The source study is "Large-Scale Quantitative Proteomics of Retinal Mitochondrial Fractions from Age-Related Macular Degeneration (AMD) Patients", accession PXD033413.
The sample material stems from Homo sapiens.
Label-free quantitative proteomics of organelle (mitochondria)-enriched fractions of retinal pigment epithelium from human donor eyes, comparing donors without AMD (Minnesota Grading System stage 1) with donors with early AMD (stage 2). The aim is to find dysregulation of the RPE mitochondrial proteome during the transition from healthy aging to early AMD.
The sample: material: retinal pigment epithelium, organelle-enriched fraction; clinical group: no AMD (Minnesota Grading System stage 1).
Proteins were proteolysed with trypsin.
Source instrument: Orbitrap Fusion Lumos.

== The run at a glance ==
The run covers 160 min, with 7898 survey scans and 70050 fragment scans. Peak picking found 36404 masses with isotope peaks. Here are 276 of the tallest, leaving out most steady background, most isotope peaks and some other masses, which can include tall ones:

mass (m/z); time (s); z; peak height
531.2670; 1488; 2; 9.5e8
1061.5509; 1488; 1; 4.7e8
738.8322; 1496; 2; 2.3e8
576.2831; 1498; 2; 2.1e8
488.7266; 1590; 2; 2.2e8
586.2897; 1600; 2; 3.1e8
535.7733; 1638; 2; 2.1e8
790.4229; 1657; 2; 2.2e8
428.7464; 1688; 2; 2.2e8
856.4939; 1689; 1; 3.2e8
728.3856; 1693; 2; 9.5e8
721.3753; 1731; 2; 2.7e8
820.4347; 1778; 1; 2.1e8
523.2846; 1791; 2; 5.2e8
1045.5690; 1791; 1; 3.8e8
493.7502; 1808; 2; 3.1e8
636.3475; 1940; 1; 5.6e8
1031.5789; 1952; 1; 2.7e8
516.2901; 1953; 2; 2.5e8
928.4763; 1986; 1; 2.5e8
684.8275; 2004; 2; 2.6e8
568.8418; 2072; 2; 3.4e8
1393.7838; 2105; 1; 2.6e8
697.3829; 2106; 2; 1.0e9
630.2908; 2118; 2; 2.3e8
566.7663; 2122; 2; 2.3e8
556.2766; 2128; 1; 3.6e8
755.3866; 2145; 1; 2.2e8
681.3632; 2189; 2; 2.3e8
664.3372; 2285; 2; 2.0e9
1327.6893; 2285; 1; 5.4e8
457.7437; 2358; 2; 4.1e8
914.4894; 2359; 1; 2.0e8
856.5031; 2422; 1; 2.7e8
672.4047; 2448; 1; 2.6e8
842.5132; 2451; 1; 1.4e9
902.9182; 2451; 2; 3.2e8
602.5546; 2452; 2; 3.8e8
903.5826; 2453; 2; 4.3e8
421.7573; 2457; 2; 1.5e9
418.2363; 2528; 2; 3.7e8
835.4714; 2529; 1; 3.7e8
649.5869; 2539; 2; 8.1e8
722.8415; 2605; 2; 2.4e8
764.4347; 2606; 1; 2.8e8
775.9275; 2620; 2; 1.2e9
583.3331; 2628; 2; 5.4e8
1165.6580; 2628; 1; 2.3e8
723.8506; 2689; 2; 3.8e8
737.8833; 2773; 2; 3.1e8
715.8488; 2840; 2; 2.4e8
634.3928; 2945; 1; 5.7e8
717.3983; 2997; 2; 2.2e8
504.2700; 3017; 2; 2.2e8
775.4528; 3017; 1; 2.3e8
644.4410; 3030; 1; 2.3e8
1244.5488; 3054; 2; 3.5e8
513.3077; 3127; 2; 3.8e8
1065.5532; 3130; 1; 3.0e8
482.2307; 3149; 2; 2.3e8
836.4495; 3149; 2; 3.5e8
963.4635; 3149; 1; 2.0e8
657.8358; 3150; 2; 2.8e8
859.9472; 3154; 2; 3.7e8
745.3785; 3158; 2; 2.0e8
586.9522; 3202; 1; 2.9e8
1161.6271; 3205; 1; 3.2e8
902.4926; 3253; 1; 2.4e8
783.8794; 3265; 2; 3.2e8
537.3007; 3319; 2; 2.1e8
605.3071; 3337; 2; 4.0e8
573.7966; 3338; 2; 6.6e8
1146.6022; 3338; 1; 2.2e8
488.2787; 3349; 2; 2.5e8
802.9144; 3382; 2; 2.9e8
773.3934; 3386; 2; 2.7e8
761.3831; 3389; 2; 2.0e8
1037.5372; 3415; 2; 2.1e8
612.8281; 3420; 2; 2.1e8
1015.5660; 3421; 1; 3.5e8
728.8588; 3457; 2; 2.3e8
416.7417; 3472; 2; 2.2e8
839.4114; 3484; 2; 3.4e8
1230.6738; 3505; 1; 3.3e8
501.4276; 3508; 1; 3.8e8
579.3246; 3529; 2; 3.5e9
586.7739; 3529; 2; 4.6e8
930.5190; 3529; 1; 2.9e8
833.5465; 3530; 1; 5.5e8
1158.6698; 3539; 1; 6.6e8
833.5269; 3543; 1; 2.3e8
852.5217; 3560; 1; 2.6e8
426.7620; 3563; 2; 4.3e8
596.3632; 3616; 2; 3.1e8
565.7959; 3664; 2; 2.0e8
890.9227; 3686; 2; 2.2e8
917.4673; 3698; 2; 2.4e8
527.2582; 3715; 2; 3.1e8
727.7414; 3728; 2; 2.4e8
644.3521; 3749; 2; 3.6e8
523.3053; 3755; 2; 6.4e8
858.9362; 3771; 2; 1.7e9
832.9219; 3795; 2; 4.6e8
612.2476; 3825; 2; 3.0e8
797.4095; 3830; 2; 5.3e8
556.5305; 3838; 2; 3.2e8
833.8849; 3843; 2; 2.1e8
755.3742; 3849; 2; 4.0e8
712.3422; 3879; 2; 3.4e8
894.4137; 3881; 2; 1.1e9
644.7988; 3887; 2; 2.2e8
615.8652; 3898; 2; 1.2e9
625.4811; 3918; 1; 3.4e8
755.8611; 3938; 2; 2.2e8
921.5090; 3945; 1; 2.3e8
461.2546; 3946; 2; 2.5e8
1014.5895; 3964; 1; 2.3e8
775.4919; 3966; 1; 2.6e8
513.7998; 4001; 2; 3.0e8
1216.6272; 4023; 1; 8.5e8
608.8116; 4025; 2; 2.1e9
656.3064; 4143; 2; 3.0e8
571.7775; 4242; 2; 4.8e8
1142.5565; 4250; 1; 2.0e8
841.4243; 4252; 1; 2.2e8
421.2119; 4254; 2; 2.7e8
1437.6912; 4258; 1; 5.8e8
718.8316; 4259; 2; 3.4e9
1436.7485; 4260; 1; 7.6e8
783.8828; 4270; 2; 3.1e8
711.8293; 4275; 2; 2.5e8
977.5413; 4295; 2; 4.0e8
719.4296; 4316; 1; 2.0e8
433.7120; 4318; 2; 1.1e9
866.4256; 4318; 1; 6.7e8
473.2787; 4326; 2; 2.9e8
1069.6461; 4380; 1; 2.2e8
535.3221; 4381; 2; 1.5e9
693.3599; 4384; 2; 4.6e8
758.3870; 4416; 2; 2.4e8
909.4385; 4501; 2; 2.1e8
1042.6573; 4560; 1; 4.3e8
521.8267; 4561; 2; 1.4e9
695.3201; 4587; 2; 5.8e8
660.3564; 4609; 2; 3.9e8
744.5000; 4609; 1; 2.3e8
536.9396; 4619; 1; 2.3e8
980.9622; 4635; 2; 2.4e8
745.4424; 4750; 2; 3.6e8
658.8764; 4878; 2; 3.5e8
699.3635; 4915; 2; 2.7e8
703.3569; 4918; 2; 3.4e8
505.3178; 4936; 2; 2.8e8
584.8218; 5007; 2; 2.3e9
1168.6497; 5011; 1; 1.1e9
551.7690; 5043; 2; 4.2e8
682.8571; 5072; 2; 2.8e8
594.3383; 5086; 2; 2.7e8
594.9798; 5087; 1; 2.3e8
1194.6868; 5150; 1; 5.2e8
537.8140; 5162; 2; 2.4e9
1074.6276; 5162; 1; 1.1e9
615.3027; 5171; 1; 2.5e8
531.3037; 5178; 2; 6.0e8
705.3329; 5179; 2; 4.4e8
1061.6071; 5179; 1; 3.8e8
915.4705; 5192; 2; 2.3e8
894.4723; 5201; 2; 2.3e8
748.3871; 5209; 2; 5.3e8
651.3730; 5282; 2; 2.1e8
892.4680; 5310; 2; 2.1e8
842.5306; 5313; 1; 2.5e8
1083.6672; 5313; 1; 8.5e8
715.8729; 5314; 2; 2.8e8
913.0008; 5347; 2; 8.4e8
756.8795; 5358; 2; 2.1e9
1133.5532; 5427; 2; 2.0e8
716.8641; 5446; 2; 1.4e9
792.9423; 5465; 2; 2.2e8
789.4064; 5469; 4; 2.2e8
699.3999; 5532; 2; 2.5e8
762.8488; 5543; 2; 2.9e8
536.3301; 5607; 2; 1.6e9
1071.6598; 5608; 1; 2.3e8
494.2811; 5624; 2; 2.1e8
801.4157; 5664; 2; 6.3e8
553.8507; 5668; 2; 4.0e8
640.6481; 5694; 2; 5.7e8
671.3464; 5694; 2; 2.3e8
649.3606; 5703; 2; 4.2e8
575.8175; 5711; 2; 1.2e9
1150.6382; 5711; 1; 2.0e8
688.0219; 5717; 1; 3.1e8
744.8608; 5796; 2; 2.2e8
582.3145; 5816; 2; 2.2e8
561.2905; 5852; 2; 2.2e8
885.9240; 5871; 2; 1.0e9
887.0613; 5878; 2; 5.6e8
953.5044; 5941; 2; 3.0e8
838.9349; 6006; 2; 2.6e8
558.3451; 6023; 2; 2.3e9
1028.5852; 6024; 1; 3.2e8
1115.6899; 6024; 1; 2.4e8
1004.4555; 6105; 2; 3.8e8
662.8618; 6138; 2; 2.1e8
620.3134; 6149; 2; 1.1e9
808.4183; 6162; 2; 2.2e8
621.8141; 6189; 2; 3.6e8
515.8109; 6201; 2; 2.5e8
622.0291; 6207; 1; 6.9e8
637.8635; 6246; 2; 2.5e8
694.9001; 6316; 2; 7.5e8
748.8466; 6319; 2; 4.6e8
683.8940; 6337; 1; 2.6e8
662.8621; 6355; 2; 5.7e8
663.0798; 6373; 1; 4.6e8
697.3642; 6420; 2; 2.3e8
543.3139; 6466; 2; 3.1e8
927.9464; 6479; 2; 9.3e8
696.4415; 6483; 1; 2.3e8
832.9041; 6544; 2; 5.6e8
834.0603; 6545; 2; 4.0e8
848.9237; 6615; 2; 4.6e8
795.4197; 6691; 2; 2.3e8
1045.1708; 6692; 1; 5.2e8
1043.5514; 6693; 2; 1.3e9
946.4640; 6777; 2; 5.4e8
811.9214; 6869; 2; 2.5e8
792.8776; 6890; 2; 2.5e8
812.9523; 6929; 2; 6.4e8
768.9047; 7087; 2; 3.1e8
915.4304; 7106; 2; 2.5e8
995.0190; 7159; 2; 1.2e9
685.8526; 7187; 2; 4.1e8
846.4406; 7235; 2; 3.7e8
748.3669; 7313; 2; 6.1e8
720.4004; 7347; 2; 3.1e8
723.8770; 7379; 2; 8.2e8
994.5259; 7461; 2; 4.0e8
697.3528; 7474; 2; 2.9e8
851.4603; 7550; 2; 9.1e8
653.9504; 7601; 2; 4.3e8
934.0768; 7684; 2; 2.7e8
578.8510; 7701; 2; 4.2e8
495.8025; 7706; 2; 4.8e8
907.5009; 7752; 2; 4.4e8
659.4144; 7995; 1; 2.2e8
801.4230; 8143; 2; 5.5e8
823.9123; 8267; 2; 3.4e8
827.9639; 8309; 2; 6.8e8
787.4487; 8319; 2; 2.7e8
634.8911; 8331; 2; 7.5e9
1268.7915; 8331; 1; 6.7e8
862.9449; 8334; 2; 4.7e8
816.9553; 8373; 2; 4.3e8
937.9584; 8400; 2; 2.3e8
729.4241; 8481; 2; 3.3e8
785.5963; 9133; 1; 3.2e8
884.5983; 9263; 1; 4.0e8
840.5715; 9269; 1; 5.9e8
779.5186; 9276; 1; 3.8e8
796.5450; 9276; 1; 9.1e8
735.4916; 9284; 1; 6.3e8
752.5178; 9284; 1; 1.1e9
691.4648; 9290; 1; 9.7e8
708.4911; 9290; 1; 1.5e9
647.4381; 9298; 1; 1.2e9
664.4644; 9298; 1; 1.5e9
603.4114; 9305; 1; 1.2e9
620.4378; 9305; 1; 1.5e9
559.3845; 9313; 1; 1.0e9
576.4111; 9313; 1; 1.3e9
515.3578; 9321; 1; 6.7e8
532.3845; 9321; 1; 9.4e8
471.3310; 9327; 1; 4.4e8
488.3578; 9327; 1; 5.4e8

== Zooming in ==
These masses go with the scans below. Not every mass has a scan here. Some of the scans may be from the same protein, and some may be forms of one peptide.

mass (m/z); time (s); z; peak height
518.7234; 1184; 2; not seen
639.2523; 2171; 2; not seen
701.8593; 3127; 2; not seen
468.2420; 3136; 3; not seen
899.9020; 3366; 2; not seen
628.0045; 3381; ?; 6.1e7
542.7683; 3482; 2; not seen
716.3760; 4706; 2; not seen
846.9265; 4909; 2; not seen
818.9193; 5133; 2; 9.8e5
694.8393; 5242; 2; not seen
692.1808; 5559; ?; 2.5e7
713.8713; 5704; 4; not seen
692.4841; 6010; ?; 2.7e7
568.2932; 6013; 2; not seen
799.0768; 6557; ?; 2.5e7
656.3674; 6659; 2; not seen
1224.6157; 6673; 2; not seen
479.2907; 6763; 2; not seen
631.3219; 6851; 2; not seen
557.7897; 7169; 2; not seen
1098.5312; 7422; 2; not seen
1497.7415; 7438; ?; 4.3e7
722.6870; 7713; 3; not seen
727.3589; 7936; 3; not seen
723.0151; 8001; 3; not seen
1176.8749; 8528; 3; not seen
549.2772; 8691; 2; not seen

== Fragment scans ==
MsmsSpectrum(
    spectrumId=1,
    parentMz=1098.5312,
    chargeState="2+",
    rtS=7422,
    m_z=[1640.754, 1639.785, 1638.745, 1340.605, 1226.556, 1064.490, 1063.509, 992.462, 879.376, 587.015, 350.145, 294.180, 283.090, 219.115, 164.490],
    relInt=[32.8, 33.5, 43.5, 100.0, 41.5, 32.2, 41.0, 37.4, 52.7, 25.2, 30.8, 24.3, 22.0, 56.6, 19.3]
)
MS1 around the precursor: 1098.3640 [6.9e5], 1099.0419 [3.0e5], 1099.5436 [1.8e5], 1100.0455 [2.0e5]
Matches: {"M[+15.9949]VPTINAINYALGNE[+14.0157]MVC[+57.0215]R": "unlikely, 25%", "M[+15.9949]VPTINAINYALGNEMVC[+57.0215]R[+14.0157]": "unlikely, 10%"}
Protein: RPE-retinal G protein-coupled receptor (RGR, P47804), if the peptide is right
Peak assignments, taking the likeliest candidate: 1340.605 y11, 219.115 a2, 879.376 y7, 1638.745 y14, 1226.556 y10, 1063.509 y9, 992.462 y8

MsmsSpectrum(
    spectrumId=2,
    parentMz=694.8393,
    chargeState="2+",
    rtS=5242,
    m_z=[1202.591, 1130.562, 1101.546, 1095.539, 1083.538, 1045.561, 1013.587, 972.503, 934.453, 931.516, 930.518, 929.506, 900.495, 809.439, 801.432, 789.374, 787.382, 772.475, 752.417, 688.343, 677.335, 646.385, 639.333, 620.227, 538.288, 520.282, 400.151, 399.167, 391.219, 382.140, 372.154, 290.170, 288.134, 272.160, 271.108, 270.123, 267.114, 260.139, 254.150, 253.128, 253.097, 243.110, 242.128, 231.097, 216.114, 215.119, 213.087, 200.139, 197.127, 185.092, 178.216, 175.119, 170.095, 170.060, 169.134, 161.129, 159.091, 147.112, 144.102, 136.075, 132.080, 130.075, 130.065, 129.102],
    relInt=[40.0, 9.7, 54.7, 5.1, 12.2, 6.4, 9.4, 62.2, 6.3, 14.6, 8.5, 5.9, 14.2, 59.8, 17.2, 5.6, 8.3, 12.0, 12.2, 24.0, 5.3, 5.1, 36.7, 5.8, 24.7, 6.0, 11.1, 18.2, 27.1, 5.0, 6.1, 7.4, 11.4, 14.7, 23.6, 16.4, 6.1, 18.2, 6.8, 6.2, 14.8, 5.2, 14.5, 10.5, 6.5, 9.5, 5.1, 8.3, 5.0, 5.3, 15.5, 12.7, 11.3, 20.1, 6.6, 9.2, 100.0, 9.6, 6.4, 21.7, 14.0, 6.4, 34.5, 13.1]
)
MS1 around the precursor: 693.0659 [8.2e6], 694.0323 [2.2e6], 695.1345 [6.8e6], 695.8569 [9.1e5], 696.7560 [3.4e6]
Matches: {"WTEYGLTFTE[+14.0157]K": "probable, 90%"}
Protein: Non-selective voltage-gated ion channel VDAC1 (VDAC1, P21796)
Peak assignments: 159.091 imm. W, 972.503 y8, 809.439 y7, 1101.546 y9, 1202.591 y10, 639.333 y5, 391.219 y3, 538.288 y4, 136.075 imm. Y, 260.139 a2, 399.167 b3-H2O, 270.123 b2-H2O, 272.160 y2-H2O, 129.102 y1-H2O, 752.417 y6, 1083.538 y9-H2O, 288.134 b2, 231.097 int TE, 147.112 y1, 290.170 y2, 213.087 int TE-H2O

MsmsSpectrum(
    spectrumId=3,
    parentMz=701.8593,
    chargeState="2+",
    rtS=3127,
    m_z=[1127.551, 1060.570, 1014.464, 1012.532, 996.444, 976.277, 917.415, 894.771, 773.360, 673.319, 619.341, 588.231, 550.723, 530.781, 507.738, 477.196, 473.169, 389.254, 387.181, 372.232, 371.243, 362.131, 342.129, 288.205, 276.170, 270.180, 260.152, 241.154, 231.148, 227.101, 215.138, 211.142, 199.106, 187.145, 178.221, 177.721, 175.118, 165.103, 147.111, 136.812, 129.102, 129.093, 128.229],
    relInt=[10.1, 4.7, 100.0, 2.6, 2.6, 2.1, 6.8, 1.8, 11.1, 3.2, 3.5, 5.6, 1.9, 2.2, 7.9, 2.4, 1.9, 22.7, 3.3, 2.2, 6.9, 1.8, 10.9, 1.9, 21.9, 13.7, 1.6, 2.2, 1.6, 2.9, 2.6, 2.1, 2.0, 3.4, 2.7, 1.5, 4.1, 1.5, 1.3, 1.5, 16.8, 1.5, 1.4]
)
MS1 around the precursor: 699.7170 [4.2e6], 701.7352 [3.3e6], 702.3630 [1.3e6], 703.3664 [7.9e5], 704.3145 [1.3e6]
Matches: {"FKIPGSPPESMGR": "probable, 90%"}
Protein: Rab GDP dissociation inhibitor beta (GDI2, P50395)
Peak assignments: 1014.464 y10, 389.254 b3, 276.170 b2, 773.360 y7, 1127.551 y11, 507.738 y10 2+, 371.243 b3-H2O, 917.415 y9, 175.118 y1, 387.181 y7 2+, 227.101 int PE, 996.444 y10-H2O, 372.232 b3-NH3, 211.142 int IP, 199.106 int PE-CO

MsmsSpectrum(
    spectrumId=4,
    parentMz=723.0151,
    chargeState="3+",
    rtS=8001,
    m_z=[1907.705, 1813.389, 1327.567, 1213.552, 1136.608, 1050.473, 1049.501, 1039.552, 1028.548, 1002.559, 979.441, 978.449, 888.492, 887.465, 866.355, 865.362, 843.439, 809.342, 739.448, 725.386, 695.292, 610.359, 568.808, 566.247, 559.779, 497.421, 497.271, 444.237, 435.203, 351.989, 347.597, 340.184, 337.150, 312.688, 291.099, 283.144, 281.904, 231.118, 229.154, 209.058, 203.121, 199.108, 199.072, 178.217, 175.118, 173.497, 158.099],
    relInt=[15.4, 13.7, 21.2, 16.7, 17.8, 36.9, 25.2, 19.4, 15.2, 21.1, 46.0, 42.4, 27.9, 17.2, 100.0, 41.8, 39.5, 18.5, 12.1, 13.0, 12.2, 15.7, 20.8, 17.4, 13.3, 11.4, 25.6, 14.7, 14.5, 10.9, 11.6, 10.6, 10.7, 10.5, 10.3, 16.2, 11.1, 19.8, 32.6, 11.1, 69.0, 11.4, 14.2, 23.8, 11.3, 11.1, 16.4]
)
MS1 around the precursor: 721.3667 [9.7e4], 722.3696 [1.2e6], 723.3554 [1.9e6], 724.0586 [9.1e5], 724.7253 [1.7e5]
Matches: not identified

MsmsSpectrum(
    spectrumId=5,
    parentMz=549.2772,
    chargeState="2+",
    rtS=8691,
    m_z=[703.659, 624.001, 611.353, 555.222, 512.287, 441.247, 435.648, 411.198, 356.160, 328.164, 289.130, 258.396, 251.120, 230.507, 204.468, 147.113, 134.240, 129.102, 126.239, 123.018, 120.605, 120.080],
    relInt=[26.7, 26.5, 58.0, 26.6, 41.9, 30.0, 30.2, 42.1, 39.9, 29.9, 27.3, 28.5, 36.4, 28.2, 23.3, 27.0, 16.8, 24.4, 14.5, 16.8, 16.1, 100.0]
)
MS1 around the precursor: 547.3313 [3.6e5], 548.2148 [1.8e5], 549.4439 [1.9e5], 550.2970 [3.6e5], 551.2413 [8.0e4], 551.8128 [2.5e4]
Matches: {"[-17.0265]-QPFMVAFFK": "confident, 99%"}
Protein: Bone morphogenetic protein 7 (BMP7, P18075) (or a close relative)
Peak assignments: 120.080 imm. F, 611.353 y5, 512.287 y4, 356.160 b3, 441.247 y3, 328.164 a3, 147.113 y1, 129.102 y1-H2O

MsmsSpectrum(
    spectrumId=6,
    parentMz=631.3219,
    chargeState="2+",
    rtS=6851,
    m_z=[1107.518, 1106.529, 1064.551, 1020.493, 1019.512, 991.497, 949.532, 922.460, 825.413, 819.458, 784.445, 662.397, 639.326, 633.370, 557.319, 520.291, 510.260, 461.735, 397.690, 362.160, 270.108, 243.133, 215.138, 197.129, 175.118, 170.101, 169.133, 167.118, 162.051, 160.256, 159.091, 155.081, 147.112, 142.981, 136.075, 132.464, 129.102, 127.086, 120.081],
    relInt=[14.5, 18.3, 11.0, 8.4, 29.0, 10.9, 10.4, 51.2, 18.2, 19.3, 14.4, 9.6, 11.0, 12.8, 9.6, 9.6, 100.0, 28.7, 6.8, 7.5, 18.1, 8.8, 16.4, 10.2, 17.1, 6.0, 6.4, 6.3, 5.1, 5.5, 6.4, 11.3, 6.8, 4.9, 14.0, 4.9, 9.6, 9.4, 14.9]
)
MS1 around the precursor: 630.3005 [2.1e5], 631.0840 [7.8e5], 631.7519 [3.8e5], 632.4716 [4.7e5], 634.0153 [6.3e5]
Matches: {"ELPPWMYGLR": "confident, 99%"}
Protein: Volume-regulated anion channel subunit LRRC8C (LRRC8C, Q8TDW0)
Peak assignments: 510.260 y8 2+, 922.460 y7, 1019.512 y8, 461.735 y7 2+, 825.413 y6, 175.118 y1, 215.138 a2, 136.075 imm. Y, 639.326 y5, 243.133 b2, 159.091 imm. W
Another precursor seems to contribute: GPDGDWLTMLR/2 at m/z 630.80, with 155.081 b2, 270.108 b3, 520.291 y4, 819.458 y6, 991.497 y8, 1106.529 y9

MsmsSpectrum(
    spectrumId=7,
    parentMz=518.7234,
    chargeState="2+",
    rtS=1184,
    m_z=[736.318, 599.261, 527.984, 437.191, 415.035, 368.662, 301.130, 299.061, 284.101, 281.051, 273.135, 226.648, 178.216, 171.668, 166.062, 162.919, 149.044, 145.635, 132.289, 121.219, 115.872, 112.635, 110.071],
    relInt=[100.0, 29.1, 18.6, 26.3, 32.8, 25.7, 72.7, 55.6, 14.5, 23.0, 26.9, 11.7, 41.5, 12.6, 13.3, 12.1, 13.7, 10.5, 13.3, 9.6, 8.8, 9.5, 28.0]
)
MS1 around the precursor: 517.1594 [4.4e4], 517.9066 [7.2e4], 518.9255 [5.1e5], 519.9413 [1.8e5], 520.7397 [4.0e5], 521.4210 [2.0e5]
Matches: {"YHHYC[+57.0215]TR": "confident, 98%"}
Protein: RPE-retinal G protein-coupled receptor (RGR, P47804)
Peak assignments: 736.318 y5, 301.130 b2, 599.261 y4, 110.071 imm. H, 273.135 a2, 437.191 y6 2+, 368.662 y5 2+

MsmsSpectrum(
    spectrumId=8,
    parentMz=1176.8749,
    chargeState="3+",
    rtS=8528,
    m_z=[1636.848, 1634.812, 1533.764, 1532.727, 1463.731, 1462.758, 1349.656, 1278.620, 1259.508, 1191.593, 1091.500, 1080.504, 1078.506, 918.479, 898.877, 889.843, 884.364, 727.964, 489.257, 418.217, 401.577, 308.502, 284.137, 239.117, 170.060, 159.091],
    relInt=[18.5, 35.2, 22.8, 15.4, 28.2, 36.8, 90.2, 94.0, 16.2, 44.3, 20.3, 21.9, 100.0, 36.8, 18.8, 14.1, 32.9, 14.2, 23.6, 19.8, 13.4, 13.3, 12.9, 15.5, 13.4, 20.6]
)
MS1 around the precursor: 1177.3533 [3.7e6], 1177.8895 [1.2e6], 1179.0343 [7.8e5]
Matches: {"WPYGSDGC[+57.0215]QAHGFQGFVTALASIC[+57.0215]SSAAIAWGR": "probable, 90%"}
Protein: RPE-retinal G protein-coupled receptor (RGR, P47804)
Peak assignments: 1078.506 y10, 1278.620 y12, 1349.656 y13, 1191.593 y11, 1462.758 y14, 918.479 y9, 1634.812 y16, 489.257 y4, 1533.764 y15, 159.091 imm. W, 418.217 y3, 1259.508 b11, 1532.727 y30-H2O 2+, 889.843 b16-NH3 2+, 284.137 b2

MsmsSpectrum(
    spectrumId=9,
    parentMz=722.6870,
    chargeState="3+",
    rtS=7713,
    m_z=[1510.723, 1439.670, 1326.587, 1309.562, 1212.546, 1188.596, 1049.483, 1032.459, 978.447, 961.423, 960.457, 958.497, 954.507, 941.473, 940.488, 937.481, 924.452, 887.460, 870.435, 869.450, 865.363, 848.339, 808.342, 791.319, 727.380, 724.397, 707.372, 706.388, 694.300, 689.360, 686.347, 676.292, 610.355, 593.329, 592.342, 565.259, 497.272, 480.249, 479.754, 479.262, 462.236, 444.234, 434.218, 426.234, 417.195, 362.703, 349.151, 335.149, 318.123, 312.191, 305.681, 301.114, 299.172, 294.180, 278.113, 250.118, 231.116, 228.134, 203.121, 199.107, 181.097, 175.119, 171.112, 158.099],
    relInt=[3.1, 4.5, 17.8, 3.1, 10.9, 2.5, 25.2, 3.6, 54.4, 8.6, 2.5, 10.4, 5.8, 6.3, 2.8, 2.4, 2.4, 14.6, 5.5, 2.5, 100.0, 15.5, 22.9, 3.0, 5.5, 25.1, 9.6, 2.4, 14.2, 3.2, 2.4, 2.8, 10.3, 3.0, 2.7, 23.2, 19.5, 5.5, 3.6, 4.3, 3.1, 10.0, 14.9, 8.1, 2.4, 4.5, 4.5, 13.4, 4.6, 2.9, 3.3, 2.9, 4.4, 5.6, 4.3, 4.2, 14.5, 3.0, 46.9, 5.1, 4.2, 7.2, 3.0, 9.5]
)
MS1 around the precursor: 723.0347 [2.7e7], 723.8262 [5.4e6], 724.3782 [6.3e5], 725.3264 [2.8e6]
Matches: {"MVPTINAINYALGNEMVC[+57.0215]R": "confident, 99%"}
Protein: RPE-retinal G protein-coupled receptor (RGR, P47804)
Peak assignments: 865.363 y7, 978.447 y8, 203.121 a2, 1049.483 y9, 565.259 y4, 808.342 y6, 497.272 int PTINA, 1326.587 y11, 848.339 y7-NH3, 434.218 y3, 231.116 b2, 694.300 y5, 335.149 y2, 1212.546 y10, 610.355 int PTINAI, 961.423 y8-NH3, 426.234 int PTIN, 175.119 y1, 954.507 b9, 294.180 int PTI-H2O, 727.380 b7, 199.107 int PT, 318.123 y2-NH3, 349.151 int NYA, 1439.670 y12, 299.172 int INA, 278.113 int NY, 181.097 int PT-H2O, 250.118 int NY-CO, 1032.459 y9-NH3, 1309.562 y11-NH3, 462.236 int AINY, 1510.723 y13, 791.319 y6-NH3, 228.134 int IN, 171.112 int LG, 301.114 int GNE, 312.191 int PTI, 676.292 y5-H2O, 1188.596 b11, 937.481 b9-NH3, 417.195 y3-NH3

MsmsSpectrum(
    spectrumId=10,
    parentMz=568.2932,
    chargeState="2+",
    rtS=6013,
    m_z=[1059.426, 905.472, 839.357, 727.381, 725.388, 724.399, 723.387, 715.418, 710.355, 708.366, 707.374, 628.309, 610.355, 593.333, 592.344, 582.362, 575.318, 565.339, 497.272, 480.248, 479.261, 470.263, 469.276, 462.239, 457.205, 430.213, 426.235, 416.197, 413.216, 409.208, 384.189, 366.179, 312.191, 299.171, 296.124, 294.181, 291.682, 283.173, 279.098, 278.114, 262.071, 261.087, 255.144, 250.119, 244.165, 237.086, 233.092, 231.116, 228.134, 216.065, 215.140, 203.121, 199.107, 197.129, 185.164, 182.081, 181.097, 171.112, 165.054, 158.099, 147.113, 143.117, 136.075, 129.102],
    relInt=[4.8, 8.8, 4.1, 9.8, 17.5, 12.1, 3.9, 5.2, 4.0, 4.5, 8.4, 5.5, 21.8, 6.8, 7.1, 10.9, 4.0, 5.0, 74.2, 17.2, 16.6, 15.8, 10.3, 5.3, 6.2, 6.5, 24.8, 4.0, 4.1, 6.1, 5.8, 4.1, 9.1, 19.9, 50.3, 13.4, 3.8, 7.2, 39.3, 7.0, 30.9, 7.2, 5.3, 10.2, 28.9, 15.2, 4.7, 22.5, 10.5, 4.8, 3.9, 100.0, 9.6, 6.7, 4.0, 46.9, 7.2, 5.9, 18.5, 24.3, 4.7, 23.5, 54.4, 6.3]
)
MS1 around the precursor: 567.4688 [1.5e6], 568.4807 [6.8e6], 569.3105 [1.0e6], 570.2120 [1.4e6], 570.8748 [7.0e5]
Relative to scan 9, this peptide measures about 1030.47 Da lighter. Shared peaks include scan 9's b2 and b7. Shifted by that mass: scan 9's y10 to 182.081 (y1 here), y11 to 296.124 (y2 here), y12 to 409.208 (y3 here), y13 to 480.248 (y4 here).
Matches: {"MVPTINAINY": "confident, 99%"}
Protein: RPE-retinal G protein-coupled receptor (RGR, P47804)
Peak assignments: 203.121 a2, 497.272 int PTINA, 136.075 imm. Y, 296.124 y2, 182.081 y1, 279.098 y2-NH3, 426.235 int PTIN, 231.116 b2, 610.355 int PTINAI, 299.171 int INA, 480.248 y4, 294.181 int PTI-H2O, 727.381 b7, 312.191 int PTI, 905.472 y8, 707.374 y6, 278.114 y2-H2O, 409.208 y3, 413.216 int NAIN, 710.355 b7-NH3

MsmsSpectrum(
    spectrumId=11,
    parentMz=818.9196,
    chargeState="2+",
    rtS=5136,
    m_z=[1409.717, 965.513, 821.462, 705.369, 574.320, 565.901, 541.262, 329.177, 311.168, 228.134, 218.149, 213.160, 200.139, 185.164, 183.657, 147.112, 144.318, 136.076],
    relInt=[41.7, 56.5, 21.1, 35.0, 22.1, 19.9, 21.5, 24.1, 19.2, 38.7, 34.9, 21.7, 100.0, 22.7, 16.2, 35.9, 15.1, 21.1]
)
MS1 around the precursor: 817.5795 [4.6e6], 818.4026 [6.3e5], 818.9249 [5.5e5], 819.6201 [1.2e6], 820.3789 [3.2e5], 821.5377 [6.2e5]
Matches: {"NLTTNQFLMQEVAK": "confident, 99%"}
Protein: Constitutive coactivator of PPAR-gamma-like protein 2 (FAM120C, Q9NX05)
Peak assignments: 200.139 a2, 965.513 y8, 1409.717 y12, 228.134 b2, 147.112 y1, 705.369 y6, 218.149 y2, 329.177 b3, 574.320 y5, 311.168 b3-H2O

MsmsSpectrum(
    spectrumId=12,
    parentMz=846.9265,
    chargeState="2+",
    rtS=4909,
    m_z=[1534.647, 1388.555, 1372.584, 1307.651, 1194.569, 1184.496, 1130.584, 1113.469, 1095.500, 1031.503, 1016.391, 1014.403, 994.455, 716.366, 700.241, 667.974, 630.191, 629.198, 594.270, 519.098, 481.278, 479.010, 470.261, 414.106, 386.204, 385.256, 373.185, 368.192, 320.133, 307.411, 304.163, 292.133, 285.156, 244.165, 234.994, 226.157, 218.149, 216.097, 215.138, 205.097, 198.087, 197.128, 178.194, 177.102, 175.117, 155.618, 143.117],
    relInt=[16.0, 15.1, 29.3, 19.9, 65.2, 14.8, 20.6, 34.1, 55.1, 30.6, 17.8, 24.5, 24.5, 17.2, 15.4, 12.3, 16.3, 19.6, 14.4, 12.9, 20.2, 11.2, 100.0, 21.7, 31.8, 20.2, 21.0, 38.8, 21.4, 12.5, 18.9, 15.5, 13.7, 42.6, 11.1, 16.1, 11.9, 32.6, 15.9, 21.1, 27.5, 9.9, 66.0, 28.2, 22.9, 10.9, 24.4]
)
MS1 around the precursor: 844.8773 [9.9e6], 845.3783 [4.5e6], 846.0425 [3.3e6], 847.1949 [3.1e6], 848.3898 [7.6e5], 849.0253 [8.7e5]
Matches: {"GINTLVTYDM[+15.9949]VPEPK": "confident, 99%"}
Protein: Cytochrome c oxidase subunit 5A, mitochondrial (COX5A, P20674)
Peak assignments: 470.261 y4, 1194.569 y10, 1095.500 y9, 244.165 y2, 368.192 b4-H2O, 386.204 b4, 1031.503 y9-CH4SO, 994.455 y8, 143.117 a2, 481.278 b5-H2O, 1307.651 y11, 716.366 y6, 226.157 y2-H2O, 285.156 b3

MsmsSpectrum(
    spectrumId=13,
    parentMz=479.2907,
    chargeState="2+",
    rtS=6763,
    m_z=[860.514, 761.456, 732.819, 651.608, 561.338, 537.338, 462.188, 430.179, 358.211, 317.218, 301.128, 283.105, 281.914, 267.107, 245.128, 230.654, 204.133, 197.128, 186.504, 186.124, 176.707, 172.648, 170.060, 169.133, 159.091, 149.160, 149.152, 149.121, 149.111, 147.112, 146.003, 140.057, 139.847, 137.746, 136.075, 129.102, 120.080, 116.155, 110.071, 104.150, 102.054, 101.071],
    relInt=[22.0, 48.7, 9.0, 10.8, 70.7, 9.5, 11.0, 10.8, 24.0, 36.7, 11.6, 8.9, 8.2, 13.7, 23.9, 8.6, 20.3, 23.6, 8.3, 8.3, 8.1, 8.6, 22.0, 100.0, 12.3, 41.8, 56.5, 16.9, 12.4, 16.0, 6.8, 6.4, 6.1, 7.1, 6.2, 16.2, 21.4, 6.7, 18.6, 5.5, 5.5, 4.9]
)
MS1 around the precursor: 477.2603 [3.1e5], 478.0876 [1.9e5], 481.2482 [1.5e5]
Matches: {"PVSLPFLGK": "confident, 99%"}
Protein: GPI ethanolamine phosphate transferase 3, catalytic subunit (PIGO, Q8TEQ8)
Peak assignments: 169.133 a2, 561.338 y5, 761.456 y7, 317.218 y3, 358.211 int LPF, 245.128 int PF, 197.128 b2, 860.514 y8, 120.080 imm. F, 204.133 y2, 129.102 y1-H2O, 147.112 y1, 186.124 y2-H2O

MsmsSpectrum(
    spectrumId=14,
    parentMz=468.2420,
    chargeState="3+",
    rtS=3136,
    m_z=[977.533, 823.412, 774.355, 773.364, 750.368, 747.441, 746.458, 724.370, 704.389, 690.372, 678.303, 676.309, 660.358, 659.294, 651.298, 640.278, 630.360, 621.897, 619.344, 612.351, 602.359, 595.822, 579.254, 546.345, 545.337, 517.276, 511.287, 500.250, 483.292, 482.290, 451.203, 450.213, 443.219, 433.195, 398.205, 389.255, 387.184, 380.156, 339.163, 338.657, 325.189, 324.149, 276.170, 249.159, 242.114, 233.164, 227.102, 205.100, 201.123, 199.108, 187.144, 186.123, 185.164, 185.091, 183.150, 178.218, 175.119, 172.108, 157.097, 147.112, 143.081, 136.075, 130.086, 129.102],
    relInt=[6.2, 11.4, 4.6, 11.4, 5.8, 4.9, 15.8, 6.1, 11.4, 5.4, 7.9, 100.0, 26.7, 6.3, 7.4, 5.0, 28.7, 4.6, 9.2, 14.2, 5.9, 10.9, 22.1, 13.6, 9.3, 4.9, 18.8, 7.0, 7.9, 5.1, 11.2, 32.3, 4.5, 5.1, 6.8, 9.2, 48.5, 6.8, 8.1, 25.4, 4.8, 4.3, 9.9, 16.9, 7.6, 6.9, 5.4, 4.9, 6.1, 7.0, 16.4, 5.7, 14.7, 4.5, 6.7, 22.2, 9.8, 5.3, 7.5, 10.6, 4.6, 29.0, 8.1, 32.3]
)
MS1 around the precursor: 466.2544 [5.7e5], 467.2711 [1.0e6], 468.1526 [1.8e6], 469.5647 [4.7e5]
Same neutral mass as scan 3, at another charge and at about the same time. Recurring here: scan 3's b2, b3, y1, y7 and y7 2+.
Matches: {"FKIPGSPPESMGR": "confident, 99%"}
Protein: Rab GDP dissociation inhibitor beta (GDI2, P50395)
Peak assignments: 676.309 y6, 387.184 y7 2+, 450.213 y4, 630.360 b6, 338.657 y6 2+, 579.254 y5, 612.351 b6-H2O, 773.364 y7, 276.170 b2, 175.119 y1, 389.255 b3, 339.163 int PGSP, 242.114 int PGS, 157.097 int SP-CO, 199.108 int PE-CO, 186.123 b3-H2O 2+, 227.102 int PE, 185.091 int SP

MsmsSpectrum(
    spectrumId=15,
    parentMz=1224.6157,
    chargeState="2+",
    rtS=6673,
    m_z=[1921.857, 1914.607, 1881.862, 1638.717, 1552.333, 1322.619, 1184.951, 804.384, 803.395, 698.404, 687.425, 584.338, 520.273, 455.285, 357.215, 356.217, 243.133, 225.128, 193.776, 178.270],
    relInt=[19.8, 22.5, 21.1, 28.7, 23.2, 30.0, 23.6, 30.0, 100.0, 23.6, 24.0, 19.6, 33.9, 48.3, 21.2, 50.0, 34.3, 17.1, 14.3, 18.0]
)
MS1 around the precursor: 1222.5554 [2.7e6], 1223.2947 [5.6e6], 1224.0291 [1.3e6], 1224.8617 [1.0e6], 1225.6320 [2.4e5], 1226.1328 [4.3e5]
Matches: {"ELLVIELSDNPGVHEPGEPEFK": "probable, 90%"}
Protein: Carboxypeptidase E (CPE, P16870)
Peak assignments: 803.395 y7, 356.217 b3, 455.285 b4, 243.133 b2, 520.273 y4, 1322.619 y12, 1638.717 y15

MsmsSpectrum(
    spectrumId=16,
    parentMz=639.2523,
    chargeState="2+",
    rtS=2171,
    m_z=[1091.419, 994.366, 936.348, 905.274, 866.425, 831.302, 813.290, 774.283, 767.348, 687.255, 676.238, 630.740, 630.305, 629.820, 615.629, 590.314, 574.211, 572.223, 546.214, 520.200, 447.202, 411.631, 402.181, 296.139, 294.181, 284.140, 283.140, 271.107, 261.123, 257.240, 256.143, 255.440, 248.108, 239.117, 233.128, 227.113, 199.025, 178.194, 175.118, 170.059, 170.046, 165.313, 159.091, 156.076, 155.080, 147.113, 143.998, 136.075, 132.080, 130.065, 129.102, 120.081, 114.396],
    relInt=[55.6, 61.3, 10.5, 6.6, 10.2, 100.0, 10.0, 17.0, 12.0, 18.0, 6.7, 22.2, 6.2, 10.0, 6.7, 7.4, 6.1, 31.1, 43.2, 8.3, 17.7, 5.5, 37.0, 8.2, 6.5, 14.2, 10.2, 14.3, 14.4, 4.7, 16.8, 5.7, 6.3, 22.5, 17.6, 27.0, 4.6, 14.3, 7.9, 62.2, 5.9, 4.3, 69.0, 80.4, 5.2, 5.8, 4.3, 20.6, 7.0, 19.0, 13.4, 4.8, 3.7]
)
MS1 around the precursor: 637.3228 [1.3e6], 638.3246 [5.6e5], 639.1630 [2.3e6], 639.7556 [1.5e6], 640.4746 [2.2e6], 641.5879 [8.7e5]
Matches: {"WPYGSDGC[+57.0215]QAH": "confident, 99%"}
Protein: RPE-retinal G protein-coupled receptor (RGR, P47804)
Peak assignments: 831.302 y8, 156.076 y1, 159.091 imm. W, 994.366 y9, 1091.419 y10, 546.214 y10 2+, 572.223 y5, 227.113 y2, 630.740 parent-NH3 2+, 136.075 imm. Y, 687.255 y6, 447.202 b3, 233.128 int PY-CO, 774.283 y7, 256.143 a2, 261.123 int PY, 284.140 b2, 813.290 y8-H2O, 520.200 int PYGSD

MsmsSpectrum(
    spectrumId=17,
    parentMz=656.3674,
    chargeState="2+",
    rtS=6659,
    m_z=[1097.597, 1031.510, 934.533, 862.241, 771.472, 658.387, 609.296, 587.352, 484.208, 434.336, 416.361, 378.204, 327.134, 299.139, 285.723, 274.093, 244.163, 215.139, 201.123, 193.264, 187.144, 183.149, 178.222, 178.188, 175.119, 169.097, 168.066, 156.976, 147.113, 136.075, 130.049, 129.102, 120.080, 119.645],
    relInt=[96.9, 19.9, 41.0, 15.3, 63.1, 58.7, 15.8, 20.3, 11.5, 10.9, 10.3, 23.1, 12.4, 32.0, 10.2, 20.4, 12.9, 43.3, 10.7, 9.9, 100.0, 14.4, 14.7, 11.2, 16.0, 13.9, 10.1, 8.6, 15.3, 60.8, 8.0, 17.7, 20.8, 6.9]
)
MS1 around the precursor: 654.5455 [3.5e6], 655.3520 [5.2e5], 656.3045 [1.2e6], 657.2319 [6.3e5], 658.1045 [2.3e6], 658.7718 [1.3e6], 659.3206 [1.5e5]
Matches: {"TIYYIAAELVR": "confident, 99%"}
Protein: Brefeldin A-inhibited guanine nucleotide-exchange protein 3 (ARFGEF3, Q5TH69)
Peak assignments: 187.144 a2, 1097.597 y9, 771.472 y7, 136.075 imm. Y, 658.387 y6, 215.139 b2, 934.533 y8, 299.139 int YY-CO, 378.204 b3, 587.352 y5, 175.119 y1, 327.134 int YY

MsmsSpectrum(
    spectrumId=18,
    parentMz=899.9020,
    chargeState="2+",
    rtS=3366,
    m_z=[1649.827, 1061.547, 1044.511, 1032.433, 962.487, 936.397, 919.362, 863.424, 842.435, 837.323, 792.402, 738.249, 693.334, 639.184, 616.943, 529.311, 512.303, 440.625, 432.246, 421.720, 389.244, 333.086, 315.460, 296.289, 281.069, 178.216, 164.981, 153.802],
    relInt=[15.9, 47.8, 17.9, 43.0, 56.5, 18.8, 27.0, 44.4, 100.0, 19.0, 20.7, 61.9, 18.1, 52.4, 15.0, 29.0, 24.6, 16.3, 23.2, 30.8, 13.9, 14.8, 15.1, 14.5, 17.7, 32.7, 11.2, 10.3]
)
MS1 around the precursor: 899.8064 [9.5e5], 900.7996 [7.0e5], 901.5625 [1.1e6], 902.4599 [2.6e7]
Matches: {"C[+39.9949]HEDNVVVAVDSTTNR": "possible, 40%"}
Protein: Translation initiation factor eIF2B subunit epsilon (EIF2B5, Q13144), if the peptide is right
Peak assignments: 738.249 b6, 962.487 y9, 639.184 b5, 1061.547 y10, 863.424 y8, 919.362 b8-NH3, 837.323 b7, 936.397 b8, 281.069 b2

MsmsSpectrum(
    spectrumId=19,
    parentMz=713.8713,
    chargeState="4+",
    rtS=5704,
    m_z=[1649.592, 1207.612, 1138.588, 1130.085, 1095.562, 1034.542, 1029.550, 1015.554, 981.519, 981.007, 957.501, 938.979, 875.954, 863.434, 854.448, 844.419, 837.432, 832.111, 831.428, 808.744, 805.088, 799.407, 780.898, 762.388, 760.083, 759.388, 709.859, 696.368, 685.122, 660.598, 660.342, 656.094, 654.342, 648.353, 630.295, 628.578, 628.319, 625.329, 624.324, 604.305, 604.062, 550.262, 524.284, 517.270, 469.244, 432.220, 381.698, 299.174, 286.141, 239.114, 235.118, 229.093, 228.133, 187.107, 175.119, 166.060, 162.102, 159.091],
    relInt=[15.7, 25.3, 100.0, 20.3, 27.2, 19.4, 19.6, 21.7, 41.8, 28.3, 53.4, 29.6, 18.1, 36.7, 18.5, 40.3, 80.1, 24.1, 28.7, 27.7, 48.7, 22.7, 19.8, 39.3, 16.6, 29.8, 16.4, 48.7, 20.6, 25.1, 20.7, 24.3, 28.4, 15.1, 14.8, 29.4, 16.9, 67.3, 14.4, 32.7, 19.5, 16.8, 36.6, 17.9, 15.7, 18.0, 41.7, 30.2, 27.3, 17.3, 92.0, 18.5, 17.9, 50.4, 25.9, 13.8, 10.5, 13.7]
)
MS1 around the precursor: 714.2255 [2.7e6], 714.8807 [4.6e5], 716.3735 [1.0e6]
Matches: {"DVKPHSLDGLRPDEFLGLTHTYSVR": "confident, 99%"}
Protein: Transmembrane 9 superfamily member 1 (TM9SF1, O15321)
Peak assignments: 1138.588 y20 2+, 235.118 int PH, 837.432 y22 3+, 625.329 y5, 187.107 a2, 805.088 y21 3+, 381.698 y6 2+, 762.388 y6, 863.434 y7, 524.284 y4, 759.388 y20 3+, 938.979 b17 2+, 831.428 b22 3+, 654.342 y17 3+, 981.007 y17 2+, 286.141 int LDG, 175.119 y1, 1130.085 y20-NH3 2+, 432.220 y7 2+, 517.270 y9 2+, 239.114 int TH, 550.262 int PHSLD

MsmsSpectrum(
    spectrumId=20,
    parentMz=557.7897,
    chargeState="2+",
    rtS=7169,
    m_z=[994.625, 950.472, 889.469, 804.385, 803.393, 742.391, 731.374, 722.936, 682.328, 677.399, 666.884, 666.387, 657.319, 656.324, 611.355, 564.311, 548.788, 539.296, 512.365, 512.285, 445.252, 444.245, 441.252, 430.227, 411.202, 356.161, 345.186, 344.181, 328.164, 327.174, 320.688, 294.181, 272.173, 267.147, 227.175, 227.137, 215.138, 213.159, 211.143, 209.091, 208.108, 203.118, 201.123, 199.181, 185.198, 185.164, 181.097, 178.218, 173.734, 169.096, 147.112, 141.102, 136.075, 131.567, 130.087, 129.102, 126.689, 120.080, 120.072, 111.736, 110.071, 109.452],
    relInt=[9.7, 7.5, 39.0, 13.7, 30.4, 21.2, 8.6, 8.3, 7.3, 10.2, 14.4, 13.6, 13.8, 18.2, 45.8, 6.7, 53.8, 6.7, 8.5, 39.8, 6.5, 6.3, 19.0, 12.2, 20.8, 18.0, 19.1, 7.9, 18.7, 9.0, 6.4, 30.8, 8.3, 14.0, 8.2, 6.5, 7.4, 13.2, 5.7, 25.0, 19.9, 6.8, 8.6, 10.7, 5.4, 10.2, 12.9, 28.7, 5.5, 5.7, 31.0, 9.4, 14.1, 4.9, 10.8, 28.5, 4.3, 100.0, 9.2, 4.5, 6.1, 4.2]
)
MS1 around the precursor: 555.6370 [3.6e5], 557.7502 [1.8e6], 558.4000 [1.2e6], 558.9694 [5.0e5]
Relative to scan 5, this peptide measures about 17.03 Da heavier. Shared peaks include scan 5's y1, y3, y4 and y5.
Matches: {"QPFMVAFFK": "confident, 99%"}
Protein: Bone morphogenetic protein 7 (BMP7, P18075) (or a close relative)
Peak assignments: 120.080 imm. F, 548.788 parent-H2O 2+, 611.355 y5, 512.285 y4, 889.469 y7, 147.112 y1, 294.181 y2, 803.393 b7-H2O, 129.102 y1-H2O, 209.091 b2-NH3, 742.391 y6, 208.108 b2-H2O, 441.252 y3, 656.324 b6-H2O, 356.161 b3-NH3, 130.087 y1-NH3

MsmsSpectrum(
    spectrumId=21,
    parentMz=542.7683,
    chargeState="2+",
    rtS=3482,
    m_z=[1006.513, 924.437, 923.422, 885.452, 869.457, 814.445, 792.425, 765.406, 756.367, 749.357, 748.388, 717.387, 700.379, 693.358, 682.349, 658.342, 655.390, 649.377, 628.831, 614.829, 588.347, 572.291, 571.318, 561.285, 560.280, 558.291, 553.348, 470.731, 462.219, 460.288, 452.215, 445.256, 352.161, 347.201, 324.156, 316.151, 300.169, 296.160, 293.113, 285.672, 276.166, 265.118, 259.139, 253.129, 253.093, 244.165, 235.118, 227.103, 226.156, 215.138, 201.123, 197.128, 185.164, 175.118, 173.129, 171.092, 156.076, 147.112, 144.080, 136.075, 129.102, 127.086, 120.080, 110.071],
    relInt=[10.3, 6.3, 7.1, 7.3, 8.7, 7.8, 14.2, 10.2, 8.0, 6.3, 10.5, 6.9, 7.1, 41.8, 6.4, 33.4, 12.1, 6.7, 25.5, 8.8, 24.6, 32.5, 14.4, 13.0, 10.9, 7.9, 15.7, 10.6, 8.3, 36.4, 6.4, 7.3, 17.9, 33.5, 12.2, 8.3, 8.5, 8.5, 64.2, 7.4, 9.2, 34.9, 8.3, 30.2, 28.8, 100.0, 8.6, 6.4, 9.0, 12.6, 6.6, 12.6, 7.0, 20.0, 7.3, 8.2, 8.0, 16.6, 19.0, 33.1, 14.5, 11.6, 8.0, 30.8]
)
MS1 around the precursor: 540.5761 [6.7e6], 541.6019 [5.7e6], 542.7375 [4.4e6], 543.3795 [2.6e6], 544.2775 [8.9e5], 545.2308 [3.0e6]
Matches: {"YEVPLETPH": "confident, 98%"}
Protein: Lysosomal alpha-glucosidase (GAA, P10253)
Peak assignments: 293.113 b2, 693.358 y6, 265.118 a2, 136.075 imm. Y, 110.071 imm. H, 253.129 y2, 792.425 y7, 235.118 y2-H2O, 156.076 y1

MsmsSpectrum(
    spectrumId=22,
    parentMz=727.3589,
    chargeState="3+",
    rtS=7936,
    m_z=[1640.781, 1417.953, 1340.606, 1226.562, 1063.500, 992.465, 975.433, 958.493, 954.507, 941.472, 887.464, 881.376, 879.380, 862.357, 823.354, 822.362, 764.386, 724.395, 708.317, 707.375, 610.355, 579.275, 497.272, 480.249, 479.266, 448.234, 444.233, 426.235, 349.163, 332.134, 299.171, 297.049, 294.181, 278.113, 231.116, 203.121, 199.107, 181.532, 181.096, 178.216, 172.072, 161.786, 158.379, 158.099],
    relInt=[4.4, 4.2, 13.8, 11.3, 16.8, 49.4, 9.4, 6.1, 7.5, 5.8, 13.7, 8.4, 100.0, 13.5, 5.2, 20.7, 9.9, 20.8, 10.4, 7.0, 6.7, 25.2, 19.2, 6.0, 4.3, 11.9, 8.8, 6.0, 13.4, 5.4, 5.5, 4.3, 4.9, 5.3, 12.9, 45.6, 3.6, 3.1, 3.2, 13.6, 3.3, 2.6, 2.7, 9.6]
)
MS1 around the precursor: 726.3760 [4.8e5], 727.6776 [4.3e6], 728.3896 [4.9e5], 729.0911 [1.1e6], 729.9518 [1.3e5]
Against scan 9, the neutral mass is about 14.02 Da heavier. The peaks in common include scan 9's b2 and b9. Moved by the same mass: that scan's y2 to 349.163, y3 to 448.234, y4 to 579.275, y5 to 708.317, y6 to 822.362.
Matches: {"MVPTINAINYALGNEMVC[+57.0215]R[+14.0157]": "probable, 90%"}
Protein: RPE-retinal G protein-coupled receptor (RGR, P47804)
Peak assignments: 879.380 y7, 992.465 y8, 203.121 a2, 579.275 y4, 822.362 y6, 497.272 int PTINA, 1063.500 y9, 1340.606 y11, 862.357 y7-NH3, 349.163 y2, 231.116 b2, 448.234 y3, 1226.562 y10, 708.317 y5, 975.433 y8-NH3, 954.507 b9, 610.355 int PTINAI, 426.235 int PTIN, 299.171 int INA, 332.134 y2-NH3, 278.113 int NY, 199.107 int PT, 172.072 int GN, 181.096 int PT-H2O

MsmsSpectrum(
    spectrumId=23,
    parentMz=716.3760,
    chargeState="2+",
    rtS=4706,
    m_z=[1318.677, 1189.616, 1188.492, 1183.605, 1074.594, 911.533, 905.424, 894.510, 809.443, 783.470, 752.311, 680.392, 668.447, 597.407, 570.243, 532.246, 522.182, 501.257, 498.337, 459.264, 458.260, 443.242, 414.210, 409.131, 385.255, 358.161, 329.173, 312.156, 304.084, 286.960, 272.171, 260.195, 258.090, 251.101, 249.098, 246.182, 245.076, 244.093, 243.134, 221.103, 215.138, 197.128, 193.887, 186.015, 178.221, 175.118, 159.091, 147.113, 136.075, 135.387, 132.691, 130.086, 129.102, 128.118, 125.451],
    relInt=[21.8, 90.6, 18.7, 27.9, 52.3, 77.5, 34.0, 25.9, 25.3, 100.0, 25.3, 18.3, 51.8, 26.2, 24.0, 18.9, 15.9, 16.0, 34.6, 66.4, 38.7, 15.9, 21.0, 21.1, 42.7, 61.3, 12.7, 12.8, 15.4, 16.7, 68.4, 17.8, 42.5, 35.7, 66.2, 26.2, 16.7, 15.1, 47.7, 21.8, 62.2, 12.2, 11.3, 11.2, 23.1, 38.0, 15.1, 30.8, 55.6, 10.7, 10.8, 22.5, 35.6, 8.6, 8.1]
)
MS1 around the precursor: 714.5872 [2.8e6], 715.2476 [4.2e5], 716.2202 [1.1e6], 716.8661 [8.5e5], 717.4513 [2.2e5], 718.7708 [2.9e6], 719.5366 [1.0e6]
Matches: {"LEDYQDAVIIPR": "confident, 99%"}
Protein: Endoribonuclease Dicer (DICER1, Q9UPY3)
Peak assignments: 783.470 y7, 1189.616 y10, 911.533 y8, 272.171 y2, 215.138 a2, 358.161 b3, 136.075 imm. Y, 1074.594 y9, 668.447 y6, 243.134 b2, 385.255 y3, 175.118 y1, 498.337 y4, 597.407 y5, 894.510 y8-NH3, 245.076 int ED, 522.182 int DYQD, 244.093 int QD

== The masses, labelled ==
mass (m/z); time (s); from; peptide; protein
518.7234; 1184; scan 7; YHHYC[+57.0215]TR; RGR
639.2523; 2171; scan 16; WPYGSDGC[+57.0215]QAH; RGR
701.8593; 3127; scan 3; FKIPGSPPESMGR; GDI2
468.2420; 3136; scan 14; FKIPGSPPESMGR; GDI2
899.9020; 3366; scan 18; C[+39.9949]HEDNVVVAVDSTTNR (only a guess); EIF2B5, if the peptide is right
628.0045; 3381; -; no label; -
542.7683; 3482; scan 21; YEVPLETPH; GAA
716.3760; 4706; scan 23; LEDYQDAVIIPR; DICER1
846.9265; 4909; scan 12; GINTLVTYDM[+15.9949]VPEPK; COX5A
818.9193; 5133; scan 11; NLTTNQFLMQEVAK; FAM120C
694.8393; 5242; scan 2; WTEYGLTFTE[+14.0157]K; VDAC1
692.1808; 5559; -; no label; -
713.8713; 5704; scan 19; DVKPHSLDGLRPDEFLGLTHTYSVR; TM9SF1
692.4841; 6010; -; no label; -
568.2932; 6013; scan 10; MVPTINAINY; RGR
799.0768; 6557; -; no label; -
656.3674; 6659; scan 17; TIYYIAAELVR; ARFGEF3
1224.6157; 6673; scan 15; ELLVIELSDNPGVHEPGEPEFK; CPE
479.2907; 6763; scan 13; PVSLPFLGK; PIGO
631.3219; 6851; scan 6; ELPPWMYGLR; LRRC8C
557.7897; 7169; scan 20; QPFMVAFFK; BMP7 (or a close relative)
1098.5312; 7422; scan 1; M[+15.9949]VPTINAINYALGNE[+14.0157]MVC[+57.0215]R (only a guess); RGR, if the peptide is right
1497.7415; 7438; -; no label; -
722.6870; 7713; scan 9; MVPTINAINYALGNEMVC[+57.0215]R; RGR
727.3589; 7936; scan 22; MVPTINAINYALGNEMVC[+57.0215]R[+14.0157]; RGR
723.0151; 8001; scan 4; no label; -
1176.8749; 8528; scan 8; WPYGSDGC[+57.0215]QAHGFQGFVTALASIC[+57.0215]SSAAIAWGR; RGR
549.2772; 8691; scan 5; [-17.0265]-QPFMVAFFK; BMP7 (or a close relative)

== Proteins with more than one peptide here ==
- Scans 7, 8, 9, 10, 16 and 22: 5 peptides of RPE-retinal G protein-coupled receptor (RGR, P47804). These scans cover residues 81-120 and 256-274 of its 291 residues. Scan 1 may belong here too.